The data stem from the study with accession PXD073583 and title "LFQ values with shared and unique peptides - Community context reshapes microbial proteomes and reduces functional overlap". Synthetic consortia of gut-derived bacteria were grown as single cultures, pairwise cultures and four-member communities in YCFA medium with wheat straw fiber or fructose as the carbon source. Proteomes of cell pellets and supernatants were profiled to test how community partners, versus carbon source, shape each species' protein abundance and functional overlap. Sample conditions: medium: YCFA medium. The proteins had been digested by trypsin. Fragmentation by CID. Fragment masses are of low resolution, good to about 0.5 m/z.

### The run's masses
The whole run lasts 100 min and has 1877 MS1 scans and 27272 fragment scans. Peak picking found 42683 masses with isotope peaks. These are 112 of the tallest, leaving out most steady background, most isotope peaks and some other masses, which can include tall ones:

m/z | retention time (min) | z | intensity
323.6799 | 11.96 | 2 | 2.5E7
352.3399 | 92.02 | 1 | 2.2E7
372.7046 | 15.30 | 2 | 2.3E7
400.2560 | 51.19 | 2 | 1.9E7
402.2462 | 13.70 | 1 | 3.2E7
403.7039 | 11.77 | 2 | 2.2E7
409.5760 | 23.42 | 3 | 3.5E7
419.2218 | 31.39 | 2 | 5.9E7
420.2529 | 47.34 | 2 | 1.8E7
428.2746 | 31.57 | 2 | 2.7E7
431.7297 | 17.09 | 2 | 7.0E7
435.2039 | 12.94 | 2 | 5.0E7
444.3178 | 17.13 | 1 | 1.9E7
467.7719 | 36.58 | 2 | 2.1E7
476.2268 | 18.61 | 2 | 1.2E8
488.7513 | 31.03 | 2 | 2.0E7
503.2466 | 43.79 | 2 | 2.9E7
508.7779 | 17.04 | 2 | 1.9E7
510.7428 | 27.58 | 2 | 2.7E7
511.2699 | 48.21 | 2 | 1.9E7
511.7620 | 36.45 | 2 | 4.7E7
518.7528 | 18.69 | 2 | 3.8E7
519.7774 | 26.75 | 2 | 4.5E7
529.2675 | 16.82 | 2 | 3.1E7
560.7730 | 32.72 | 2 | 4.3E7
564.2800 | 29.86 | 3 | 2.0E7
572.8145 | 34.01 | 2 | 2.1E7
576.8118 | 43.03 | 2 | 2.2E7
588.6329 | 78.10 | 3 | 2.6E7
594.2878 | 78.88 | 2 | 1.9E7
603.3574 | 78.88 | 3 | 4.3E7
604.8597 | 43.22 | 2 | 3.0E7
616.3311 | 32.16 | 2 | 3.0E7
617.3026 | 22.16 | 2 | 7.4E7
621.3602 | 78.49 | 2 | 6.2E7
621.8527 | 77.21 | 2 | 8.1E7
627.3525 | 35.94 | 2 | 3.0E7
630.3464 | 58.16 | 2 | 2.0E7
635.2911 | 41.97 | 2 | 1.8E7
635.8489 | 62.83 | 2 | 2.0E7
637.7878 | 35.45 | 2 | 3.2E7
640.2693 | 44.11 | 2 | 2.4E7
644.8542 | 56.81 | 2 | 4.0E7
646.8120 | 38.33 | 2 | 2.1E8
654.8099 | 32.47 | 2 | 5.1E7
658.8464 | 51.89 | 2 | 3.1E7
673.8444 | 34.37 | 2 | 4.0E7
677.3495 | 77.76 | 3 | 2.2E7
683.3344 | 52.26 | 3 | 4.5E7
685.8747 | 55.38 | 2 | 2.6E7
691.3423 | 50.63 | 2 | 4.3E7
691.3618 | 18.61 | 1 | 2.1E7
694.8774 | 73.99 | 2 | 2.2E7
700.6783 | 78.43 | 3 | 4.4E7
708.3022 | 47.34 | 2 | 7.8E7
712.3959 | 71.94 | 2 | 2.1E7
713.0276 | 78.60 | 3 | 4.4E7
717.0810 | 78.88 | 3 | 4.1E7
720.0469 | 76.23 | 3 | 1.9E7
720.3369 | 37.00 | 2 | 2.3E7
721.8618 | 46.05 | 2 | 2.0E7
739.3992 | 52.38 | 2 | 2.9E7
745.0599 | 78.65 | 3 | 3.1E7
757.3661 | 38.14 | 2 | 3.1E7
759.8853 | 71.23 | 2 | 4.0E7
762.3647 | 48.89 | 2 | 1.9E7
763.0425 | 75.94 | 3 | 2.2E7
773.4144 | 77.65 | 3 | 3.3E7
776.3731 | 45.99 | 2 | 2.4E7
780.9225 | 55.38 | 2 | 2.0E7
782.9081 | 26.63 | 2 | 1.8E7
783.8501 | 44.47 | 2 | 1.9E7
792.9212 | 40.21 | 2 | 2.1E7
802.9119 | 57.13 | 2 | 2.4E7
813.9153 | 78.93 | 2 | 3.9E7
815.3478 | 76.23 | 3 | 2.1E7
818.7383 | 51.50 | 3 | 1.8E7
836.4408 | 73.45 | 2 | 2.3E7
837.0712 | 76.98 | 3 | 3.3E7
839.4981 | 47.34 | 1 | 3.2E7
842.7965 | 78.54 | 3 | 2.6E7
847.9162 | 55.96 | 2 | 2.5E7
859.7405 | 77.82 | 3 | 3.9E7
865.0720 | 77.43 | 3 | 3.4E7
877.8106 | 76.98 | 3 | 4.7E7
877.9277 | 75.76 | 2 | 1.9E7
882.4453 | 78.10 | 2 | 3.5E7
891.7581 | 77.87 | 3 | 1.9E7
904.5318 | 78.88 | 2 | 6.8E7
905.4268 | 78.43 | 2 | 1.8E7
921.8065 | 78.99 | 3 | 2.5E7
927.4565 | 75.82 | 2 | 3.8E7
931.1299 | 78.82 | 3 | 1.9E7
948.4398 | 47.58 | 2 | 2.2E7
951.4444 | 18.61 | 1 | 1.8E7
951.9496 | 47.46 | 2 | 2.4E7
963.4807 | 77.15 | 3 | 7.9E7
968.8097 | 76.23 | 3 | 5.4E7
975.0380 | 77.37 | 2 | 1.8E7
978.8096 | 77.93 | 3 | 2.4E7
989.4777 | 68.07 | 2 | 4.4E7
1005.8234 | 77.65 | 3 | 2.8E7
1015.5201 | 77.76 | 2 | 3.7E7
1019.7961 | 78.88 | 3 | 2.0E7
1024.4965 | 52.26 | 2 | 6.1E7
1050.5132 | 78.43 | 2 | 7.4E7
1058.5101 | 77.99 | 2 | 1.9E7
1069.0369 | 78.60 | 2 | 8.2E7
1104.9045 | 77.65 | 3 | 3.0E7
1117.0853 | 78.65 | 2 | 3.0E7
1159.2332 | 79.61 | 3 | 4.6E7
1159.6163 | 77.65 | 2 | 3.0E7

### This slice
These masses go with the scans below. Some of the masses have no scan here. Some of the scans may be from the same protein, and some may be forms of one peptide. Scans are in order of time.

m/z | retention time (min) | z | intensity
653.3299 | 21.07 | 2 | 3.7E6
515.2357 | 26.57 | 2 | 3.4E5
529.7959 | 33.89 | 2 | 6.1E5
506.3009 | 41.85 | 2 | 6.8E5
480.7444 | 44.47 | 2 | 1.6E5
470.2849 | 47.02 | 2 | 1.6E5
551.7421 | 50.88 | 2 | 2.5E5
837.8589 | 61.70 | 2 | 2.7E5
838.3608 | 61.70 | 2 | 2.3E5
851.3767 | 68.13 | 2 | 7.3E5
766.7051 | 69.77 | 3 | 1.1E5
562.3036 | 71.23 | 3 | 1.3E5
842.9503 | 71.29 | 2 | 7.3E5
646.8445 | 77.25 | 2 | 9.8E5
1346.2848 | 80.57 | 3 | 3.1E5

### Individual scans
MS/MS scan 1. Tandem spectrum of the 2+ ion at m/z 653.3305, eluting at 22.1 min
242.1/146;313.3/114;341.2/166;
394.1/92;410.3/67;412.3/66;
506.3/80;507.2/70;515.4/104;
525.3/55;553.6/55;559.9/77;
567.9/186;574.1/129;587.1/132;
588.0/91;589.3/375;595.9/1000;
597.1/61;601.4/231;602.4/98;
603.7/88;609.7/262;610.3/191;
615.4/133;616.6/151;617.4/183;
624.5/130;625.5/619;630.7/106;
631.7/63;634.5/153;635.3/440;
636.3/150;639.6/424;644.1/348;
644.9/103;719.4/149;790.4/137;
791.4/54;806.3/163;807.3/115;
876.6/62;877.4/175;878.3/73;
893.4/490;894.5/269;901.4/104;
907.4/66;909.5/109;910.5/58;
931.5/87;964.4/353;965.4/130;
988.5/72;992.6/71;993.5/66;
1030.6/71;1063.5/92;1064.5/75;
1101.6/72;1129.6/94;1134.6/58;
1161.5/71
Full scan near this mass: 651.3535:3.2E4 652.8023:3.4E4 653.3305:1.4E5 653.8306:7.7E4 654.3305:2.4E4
Peaks accounted for: no ion series assigned
First choice: unidentified

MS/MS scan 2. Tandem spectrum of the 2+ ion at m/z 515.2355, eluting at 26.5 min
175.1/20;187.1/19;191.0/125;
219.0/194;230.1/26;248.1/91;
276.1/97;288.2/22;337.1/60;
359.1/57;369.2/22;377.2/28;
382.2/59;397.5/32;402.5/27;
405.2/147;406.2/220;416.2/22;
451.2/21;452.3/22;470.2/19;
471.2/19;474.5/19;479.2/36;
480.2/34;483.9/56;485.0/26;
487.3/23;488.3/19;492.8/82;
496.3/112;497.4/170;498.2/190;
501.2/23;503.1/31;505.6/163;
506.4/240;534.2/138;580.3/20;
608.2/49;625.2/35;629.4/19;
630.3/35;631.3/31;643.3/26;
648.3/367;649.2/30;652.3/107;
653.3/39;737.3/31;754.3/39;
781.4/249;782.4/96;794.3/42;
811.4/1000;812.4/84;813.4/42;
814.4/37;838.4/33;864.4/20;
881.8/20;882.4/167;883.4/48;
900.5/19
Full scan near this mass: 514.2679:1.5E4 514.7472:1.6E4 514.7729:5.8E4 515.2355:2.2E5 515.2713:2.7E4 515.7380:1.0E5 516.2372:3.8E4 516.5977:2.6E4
Peaks accounted for: y1 at 175.1, y2 at 276.1, y3 at 405.2, y4 at 534.2, y5 at 648.3, y6 at 811.4, y6(2+) at 406.2, y7 at 882.4, b2 at 219.0, b3 at 382.2, b4 at 496.3, b5 at 625.2, b6 at 754.3, y5-H2O at 630.3, y6-NH3 at 794.3, y7-H2O at 864.4, b4-NH3 at 479.2, b5-NH3 at 608.2, b6-NH3 at 737.3, b7-NH3 at 838.4, a2 at 191.0, precursor-H2O(2+) at 506.4, y5 iso1 at 649.2, y6 iso1 at 812.4, y7 iso1 at 883.4
First choice: FAYNEETR (prob. 99%)

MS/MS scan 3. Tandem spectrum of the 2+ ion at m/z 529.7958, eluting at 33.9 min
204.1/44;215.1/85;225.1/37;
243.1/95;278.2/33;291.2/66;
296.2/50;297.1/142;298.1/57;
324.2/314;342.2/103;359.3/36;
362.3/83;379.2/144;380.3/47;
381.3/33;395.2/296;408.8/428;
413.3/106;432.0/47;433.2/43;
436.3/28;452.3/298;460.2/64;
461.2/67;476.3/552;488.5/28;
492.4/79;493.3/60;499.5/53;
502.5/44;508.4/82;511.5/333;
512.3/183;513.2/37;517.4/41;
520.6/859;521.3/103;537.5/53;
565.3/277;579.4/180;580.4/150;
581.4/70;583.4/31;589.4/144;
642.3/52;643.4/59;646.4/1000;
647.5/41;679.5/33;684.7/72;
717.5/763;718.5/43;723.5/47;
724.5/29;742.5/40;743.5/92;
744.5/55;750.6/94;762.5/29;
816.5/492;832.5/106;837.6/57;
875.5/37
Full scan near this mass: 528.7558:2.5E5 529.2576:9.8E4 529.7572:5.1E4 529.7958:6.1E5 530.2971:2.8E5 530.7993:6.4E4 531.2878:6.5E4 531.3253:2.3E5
Peaks accounted for: y2 at 204.1, y3 at 291.2, y4 at 362.3, y5 at 476.3, y6 at 589.4, y7 at 646.4, y8 at 717.5, y9 at 816.5, y9(2+) at 408.8, b2 at 243.1, b3 at 342.2, b4 at 413.3, b6 at 583.4, b2-H2O at 225.1, b4-H2O at 395.2, b5-H2O at 452.3, b6-H2O at 565.3, b7-H2O at 679.5, b9-H2O at 837.6, a2 at 215.1, b3-H2O or y7(2+) at 324.2, precursor-H2O(2+) at 520.6, y7 iso1 at 647.5, y8 iso1 at 718.5
First choice: EIVAGLNASGK (prob. 99%)

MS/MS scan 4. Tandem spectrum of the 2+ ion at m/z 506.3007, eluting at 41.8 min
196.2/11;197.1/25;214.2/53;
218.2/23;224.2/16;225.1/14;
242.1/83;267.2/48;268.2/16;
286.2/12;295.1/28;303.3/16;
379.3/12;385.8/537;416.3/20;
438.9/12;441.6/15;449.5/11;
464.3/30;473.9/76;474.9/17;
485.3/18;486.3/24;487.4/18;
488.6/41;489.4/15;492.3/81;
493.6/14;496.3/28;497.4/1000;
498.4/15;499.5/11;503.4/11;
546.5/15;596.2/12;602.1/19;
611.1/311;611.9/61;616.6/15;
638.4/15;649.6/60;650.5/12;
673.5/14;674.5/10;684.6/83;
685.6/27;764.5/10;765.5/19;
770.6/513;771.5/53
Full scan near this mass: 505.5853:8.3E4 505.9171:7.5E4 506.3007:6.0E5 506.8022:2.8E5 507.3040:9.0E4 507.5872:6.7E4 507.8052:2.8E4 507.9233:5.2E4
Peaks accounted for: y7 at 770.6, y7(2+) at 385.8, b2 at 242.1, y4-NH3 at 486.3, b5-NH3 at 492.3, a2 at 214.2, precursor-H2O(2+) at 497.4, y7 iso1 at 771.5
First choice: QLPGLSIQR (prob. 99%)

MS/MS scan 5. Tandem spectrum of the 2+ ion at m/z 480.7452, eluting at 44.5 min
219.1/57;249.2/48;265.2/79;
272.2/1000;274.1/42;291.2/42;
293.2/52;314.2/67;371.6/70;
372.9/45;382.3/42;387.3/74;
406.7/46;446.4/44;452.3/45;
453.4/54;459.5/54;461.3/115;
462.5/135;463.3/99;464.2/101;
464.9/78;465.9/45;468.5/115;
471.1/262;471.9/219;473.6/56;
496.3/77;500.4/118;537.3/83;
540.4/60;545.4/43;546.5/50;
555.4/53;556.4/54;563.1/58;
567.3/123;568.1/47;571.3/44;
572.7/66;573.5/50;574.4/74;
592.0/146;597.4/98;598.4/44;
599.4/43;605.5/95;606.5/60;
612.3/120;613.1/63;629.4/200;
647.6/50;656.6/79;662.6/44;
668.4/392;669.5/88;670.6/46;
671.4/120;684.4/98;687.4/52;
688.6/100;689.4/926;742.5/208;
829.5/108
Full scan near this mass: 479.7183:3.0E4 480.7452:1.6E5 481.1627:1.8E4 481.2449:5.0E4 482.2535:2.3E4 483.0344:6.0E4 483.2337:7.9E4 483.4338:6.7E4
Peaks accounted for: y2 at 272.2, y3 at 387.3, y4 at 500.4, y5 at 629.4, y6 at 742.5, y7 at 829.5, b2 at 219.1, b4 at 461.3, b5 at 574.4, b6 at 689.4, b3-H2O at 314.2, b5-H2O at 556.4, b6-H2O at 671.4
First choice: MSIELDPR (prob. 99%)

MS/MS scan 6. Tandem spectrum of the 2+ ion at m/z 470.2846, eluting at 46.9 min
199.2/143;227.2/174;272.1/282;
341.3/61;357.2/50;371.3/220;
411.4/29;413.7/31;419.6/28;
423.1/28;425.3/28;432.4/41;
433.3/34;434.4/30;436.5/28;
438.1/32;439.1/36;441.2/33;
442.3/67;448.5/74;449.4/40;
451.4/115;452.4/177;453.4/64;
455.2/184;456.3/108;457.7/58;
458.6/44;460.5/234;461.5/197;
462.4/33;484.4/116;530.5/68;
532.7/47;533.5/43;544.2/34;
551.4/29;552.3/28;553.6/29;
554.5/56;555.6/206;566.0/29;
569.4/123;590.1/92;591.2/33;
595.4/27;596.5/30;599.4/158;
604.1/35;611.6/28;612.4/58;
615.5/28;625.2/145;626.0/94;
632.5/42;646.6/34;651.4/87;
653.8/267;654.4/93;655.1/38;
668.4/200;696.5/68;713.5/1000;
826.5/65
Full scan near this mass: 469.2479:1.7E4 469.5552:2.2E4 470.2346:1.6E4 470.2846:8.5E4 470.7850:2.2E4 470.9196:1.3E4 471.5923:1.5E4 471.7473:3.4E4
Peaks accounted for: y2 at 272.1, y3 at 371.3, y4 at 484.4, y5 at 599.4, y6 at 713.5, y7 at 826.5, b2 at 227.2, b3 at 341.3, b4 at 456.3, b5 at 569.4, b6 at 668.4, y6-NH3 at 696.5, b5-H2O at 551.4, b6-NH3 at 651.4, a2 at 199.2
First choice: ILNDLVPR (prob. 99%)

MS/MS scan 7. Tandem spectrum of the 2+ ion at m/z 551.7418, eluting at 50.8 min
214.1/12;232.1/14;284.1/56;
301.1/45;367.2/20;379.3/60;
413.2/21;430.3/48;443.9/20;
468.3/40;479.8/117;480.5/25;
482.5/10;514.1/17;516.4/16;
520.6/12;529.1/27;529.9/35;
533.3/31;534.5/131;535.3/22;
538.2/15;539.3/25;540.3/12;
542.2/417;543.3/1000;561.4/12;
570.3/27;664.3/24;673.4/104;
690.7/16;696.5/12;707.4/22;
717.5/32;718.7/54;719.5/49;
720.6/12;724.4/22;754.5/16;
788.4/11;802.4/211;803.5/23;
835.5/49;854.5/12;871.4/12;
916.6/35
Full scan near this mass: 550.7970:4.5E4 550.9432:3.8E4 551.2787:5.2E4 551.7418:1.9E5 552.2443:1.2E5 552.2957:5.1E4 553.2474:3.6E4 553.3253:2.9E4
Peaks accounted for: y2 at 232.1, y3 at 379.3, y4 at 542.2, y5 at 673.4, y6 at 802.4, y7 at 916.6, b2 at 301.1, b3 at 430.3, b5 at 724.4, b6 at 871.4, b2-NH3 at 284.1, b3-NH3 at 413.2, b5-NH3 at 707.4, a4 at 533.3, y6 iso1 at 803.5
First choice: WNEMYFGR (prob. 99%)

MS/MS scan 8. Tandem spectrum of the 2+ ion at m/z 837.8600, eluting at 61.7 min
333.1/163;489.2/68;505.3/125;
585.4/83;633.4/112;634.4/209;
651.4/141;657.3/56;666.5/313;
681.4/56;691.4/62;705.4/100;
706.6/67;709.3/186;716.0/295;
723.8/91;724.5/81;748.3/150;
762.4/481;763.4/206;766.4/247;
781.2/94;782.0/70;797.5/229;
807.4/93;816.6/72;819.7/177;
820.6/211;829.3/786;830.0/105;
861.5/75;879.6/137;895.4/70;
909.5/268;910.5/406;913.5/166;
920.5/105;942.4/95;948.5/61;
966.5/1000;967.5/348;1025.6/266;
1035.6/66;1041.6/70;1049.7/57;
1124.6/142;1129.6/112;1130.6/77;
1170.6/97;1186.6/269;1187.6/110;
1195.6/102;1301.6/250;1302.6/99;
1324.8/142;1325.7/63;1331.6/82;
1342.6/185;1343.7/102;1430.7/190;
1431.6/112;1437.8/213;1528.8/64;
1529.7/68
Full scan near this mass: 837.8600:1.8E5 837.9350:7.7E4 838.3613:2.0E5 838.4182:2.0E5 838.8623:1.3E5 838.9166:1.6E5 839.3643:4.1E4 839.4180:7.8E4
Peaks accounted for: y2 at 333.1, y4 at 505.3, y5 at 634.4, y6 at 705.4, y7 at 762.4, y8 at 909.5, y9 at 966.5, y10 at 1129.6, y11 at 1186.6, y12 at 1301.6, y12(2+) at 651.4, y13 at 1430.7, y13(2+) at 716.0, b4 at 489.2, b6 at 709.3, b7 at 766.4, b8 at 913.5, b10 at 1041.6, b11 at 1170.6, b13 at 1342.6, b14 at 1528.8, y9-H2O at 948.5, b6-H2O at 691.4, b7-H2O at 748.3, b8-H2O at 895.4, a6 at 681.4, precursor-H2O(2+) at 829.3, y7 iso1 at 763.4, y9 iso1 at 967.5, y10 iso1 at 1130.6, y11 iso1 at 1187.6, y12 iso1 at 1302.6, b13 iso1 at 1343.7, y13 iso1 at 1431.6, b14 iso1 at 1529.7
First choice: LMEDGYGFGAEGDWK (prob. 99%)

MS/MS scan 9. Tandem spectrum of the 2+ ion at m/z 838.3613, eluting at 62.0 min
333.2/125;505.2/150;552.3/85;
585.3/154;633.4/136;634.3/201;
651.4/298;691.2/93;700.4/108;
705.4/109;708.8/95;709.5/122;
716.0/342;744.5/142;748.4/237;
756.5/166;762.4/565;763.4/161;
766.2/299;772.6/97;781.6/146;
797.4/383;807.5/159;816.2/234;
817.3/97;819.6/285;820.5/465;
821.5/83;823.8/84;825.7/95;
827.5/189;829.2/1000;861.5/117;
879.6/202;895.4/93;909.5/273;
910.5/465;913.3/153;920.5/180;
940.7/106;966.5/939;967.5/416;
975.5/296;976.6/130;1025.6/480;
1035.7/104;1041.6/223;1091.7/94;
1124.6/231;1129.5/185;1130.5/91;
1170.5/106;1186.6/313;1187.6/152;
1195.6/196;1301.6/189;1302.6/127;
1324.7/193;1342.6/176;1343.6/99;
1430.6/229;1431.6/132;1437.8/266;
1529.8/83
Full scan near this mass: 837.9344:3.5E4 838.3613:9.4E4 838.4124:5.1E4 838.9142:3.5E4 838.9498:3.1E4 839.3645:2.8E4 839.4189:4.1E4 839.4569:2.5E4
Peaks accounted for: y2 at 333.2, y4 at 505.2, y5 at 634.3, y6 at 705.4, y7 at 762.4, y8 at 909.5, y9 at 966.5, y10 at 1129.5, y11 at 1186.6, y12 at 1301.6, y12(2+) at 651.4, y13 at 1430.6, y13(2+) at 716.0, y14(2+) at 781.6, b6 at 709.5, b7 at 766.2, b8 at 913.3, b10 at 1041.6, b11 at 1170.5, b13 at 1342.6, b8-H2O at 895.4, precursor-H2O(2+) at 829.2, y7 iso1 at 763.4, y9 iso1 at 967.5, y10 iso1 at 1130.5, y11 iso1 at 1187.6, y12 iso1 at 1302.6, b13 iso1 at 1343.6, y13 iso1 at 1431.6
First choice: LMEDGYGFGAEGDWK picked at isotope +1 (prob. 99%)

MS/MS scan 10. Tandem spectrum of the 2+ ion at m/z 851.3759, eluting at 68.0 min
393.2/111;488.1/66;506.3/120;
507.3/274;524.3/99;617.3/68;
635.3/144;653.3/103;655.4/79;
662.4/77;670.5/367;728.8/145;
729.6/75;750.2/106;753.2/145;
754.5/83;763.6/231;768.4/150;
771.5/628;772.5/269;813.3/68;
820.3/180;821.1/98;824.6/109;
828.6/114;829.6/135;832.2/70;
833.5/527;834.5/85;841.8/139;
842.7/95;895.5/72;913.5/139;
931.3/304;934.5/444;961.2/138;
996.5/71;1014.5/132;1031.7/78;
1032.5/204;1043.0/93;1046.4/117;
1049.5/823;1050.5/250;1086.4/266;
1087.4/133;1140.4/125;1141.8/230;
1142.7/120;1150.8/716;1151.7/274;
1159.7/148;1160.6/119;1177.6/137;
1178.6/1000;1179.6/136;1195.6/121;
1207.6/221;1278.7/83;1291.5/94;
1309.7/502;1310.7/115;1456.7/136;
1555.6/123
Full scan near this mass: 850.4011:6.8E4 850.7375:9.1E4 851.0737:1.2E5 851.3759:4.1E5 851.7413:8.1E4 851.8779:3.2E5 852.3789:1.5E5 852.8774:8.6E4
Peaks accounted for: y4 at 507.3, y5 at 670.5, y6 at 771.5, y7 at 934.5, y8 at 1049.5, y9 at 1178.6, y10 at 1309.7, y10(2+) at 655.4, y11 at 1456.7, b5 at 524.3, b6 at 653.3, b7 at 768.4, b8 at 931.3, b10 at 1195.6, y6-NH3 at 754.5, y8-H2O at 1031.7, b5-H2O at 506.3, b6-H2O at 635.3, b9-H2O at 1014.5, b10-H2O at 1177.6, b11-H2O at 1291.5, b4 or y3 at 393.2, b9 or y8-NH3 at 1032.5, y8 iso1 at 1050.5, y9 iso1 at 1179.6, y10 iso1 at 1310.7
First choice: GTSFMEDYTYNFVK (prob. 99%)

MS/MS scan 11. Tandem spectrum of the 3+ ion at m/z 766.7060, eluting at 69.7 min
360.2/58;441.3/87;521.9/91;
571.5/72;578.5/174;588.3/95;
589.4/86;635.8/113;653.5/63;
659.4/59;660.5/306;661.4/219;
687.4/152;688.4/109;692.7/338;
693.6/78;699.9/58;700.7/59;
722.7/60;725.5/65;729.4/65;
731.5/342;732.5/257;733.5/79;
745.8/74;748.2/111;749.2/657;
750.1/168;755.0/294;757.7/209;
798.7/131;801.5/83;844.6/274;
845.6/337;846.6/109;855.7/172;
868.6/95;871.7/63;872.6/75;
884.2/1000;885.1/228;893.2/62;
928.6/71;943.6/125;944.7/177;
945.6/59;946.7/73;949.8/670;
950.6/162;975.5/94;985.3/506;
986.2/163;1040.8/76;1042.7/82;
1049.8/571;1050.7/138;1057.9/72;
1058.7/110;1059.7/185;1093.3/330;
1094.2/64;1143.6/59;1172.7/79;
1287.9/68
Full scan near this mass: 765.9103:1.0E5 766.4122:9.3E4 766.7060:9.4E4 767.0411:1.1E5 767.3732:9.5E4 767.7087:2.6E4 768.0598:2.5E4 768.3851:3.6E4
Peaks accounted for: y5 at 687.4, y8 at 1042.7, y8(2+) at 521.9, y9(2+) at 578.5, y10(2+) at 635.8, y11(2+) at 692.7, y12(2+) at 749.2, y13(2+) at 798.7, y14(2+) at 855.7, y15(2+) at 884.2, y16(2+) at 949.8, y17(2+) at 985.3, y18(2+) at 1049.8, y19(2+) at 1093.3, b11 at 1143.6
First choice: ISEAMGNVLLDLPEEHPYDR (prob. 99%)

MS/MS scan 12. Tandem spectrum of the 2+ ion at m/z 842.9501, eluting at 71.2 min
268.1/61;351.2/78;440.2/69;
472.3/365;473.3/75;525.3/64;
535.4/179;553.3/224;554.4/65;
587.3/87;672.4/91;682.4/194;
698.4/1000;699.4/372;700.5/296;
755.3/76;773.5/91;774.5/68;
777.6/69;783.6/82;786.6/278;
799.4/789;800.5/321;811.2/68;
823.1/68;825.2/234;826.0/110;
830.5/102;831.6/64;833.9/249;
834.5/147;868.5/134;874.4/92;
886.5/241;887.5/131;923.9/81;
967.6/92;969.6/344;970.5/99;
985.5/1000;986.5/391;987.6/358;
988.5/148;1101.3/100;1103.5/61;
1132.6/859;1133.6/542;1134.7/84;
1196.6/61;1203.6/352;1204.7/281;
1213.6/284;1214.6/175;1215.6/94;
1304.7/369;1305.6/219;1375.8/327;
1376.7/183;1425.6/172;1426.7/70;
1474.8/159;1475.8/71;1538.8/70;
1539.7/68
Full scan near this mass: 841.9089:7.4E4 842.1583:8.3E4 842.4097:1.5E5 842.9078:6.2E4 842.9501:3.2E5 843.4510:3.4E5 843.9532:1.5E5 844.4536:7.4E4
Peaks accounted for: y4 at 472.3, y6 at 698.4, y7 at 799.4, y8 at 985.5, y9 at 1132.6, y10 at 1203.6, y11 at 1304.7, y12 at 1375.8, y13 at 1474.8, y14(2+) at 786.6, b6 at 553.3, b7 at 700.5, b8 at 886.5, b11 at 1213.6, b13 at 1425.6, b14 at 1538.8, y14-H2O(2+) at 777.6, b6-H2O at 535.4, b7-H2O at 682.4, b8-H2O at 868.5, b9-H2O at 969.6, b11-NH3 at 1196.6, a6 at 525.3, a7 at 672.4, precursor-H2O(2+) at 833.9, y4 iso1 at 473.3, b6 iso1 at 554.4, y6 iso1 at 699.4, y7 iso1 at 800.5, b8 iso1 at 887.5, b9-H2O iso1 at 970.5, y8 iso1 at 986.5, y9 iso1 at 1133.6, y10 iso1 at 1204.7, b11 iso1 at 1214.6, y11 iso1 at 1305.6, y12 iso1 at 1376.7, b13 iso1 at 1426.7, y13 iso1 at 1475.8, b14 iso1 at 1539.7
First choice: LPVATAFWTPEPDLK (prob. 99%)

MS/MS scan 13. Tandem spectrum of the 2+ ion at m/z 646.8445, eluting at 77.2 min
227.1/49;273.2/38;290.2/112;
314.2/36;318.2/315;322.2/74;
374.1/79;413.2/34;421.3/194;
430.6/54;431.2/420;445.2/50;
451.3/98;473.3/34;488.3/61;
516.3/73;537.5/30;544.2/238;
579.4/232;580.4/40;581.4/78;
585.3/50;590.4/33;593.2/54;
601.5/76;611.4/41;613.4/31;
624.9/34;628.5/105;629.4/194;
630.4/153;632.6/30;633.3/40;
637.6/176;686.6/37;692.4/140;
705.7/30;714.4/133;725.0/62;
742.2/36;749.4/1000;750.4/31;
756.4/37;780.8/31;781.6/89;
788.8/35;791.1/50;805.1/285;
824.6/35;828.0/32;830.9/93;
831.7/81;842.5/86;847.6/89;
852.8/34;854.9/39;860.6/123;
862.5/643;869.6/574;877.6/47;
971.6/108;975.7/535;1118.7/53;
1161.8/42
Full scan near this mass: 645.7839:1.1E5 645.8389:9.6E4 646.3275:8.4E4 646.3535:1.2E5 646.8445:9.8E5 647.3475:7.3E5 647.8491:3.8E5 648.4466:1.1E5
Peaks accounted for: y2 at 322.2, y3 at 451.3, y4 at 579.4, y5 at 692.4, y6 at 749.4, y7 at 862.5, y8 at 975.7, y8(2+) at 488.3, y9 at 1161.8, y9(2+) at 581.4, b2 at 318.2, b3 at 431.2, b4 at 544.2, b5 at 601.5, b6 at 714.4, b7 at 842.5, b8 at 971.6, b9 at 1118.7, b3-H2O at 413.2, a2 at 290.2, a4 at 516.3, y4 iso1 at 580.4, y6 iso1 at 750.4
First choice: MWILGLQEFR (prob. 99%)

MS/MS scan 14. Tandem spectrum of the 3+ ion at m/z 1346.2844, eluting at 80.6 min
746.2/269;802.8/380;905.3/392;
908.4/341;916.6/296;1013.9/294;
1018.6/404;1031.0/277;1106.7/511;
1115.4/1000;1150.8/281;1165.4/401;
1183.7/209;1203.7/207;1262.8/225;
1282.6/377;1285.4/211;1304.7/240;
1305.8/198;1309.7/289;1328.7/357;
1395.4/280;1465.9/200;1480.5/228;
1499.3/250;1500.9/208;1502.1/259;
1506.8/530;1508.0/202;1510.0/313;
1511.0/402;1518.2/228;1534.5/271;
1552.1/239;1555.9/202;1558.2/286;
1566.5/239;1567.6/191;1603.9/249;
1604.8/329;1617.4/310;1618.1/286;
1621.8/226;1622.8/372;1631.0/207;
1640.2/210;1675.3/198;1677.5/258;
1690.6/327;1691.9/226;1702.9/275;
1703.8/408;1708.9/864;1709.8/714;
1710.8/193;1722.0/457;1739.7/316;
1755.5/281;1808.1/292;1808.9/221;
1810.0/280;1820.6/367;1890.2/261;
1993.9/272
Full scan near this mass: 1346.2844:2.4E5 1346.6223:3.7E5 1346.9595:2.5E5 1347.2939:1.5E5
Peaks accounted for: y7 at 905.3, y8 at 1018.6, y10 at 1203.7, y11 at 1304.7, y13 at 1506.8, y14 at 1621.8, y15 at 1708.9, y16 at 1808.1, y30(2+) at 1702.9, b13 at 1604.8, b13(2+) at 802.8, b14 at 1703.8, b19(2+) at 1115.4, b20(2+) at 1165.4, b23(2+) at 1309.7, b27(2+) at 1510.0, b29(2+) at 1617.4, b30(2+) at 1675.3, b31(2+) at 1739.7, b32(2+) at 1820.6, b19-H2O(2+) at 1106.7, b26-H2O(2+) at 1465.9, y11 iso1 at 1305.8, y13 iso1 at 1508.0, y15 iso1 at 1709.8, y16 iso1 at 1808.9
First choice: FGWEIDHYN(+0.98)VNDLVEIVNAVSDSDTNALTDEYYSK (prob. 50%) or FGWEIDHYNVN(+0.98)DLVEIVNAVSDSDTNALTDEYYSK (prob. 35%)
These differ only in where the modification sits.

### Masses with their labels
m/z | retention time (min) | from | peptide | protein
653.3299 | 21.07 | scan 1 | unknown | -
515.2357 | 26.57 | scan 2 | FAYNEETR | Glycosyltransferase involved in cell wall bisynthesis (A0A1M5XWH5)
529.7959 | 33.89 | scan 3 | EIVAGLNASGK | araA
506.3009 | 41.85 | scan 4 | QLPGLSIQR | araA
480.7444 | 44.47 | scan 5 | MSIELDPR | Glycosyltransferase involved in cell wall bisynthesis (A0A1M5XWH5)
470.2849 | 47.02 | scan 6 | ILNDLVPR | Glycosyltransferase involved in cell wall bisynthesis (A0A1M5XWH5)
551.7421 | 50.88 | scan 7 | WNEMYFGR | araA
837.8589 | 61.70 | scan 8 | LMEDGYGFGAEGDWK | araA
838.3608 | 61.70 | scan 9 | LMEDGYGFGAEGDWK picked at isotope +1 | araA
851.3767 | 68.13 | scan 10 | GTSFMEDYTYNFVK | araA
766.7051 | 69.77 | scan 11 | ISEAMGNVLLDLPEEHPYDR | Glycosyltransferase involved in cell wall bisynthesis (A0A1M5XWH5)
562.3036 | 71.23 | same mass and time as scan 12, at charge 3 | LPVATAFWTPEPDLK | araA
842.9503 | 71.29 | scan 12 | LPVATAFWTPEPDLK | araA
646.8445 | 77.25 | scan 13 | MWILGLQEFR | araA
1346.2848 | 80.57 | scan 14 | FGWEIDHYN(+0.98)VNDLVEIVNAVSDSDTNALTDEYYSK (only a guess) | araA, if the peptide is right

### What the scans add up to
- Scans 2, 5, 6 and 11: 4 peptides of Glycosyltransferase involved in cell wall bisynthesis (SAMN02745229_01339, A0A1M5XWH5, Butyrivibrio fibrisolvens). These scans cover residues 214-221, 366-373, 379-386 and 416-435 of its 481 residues.
- Scans 3, 4, 7, 8, 9, 10, 12 and 13: 7 peptides of L-arabinose isomerase (araA, A0A1M5V5I3, Butyrivibrio fibrisolvens). These scans cover residues 33-43, 88-97, 287-310, 330-343, 423-437 and 492-499 of its 500 residues. Scan 14 may belong here too.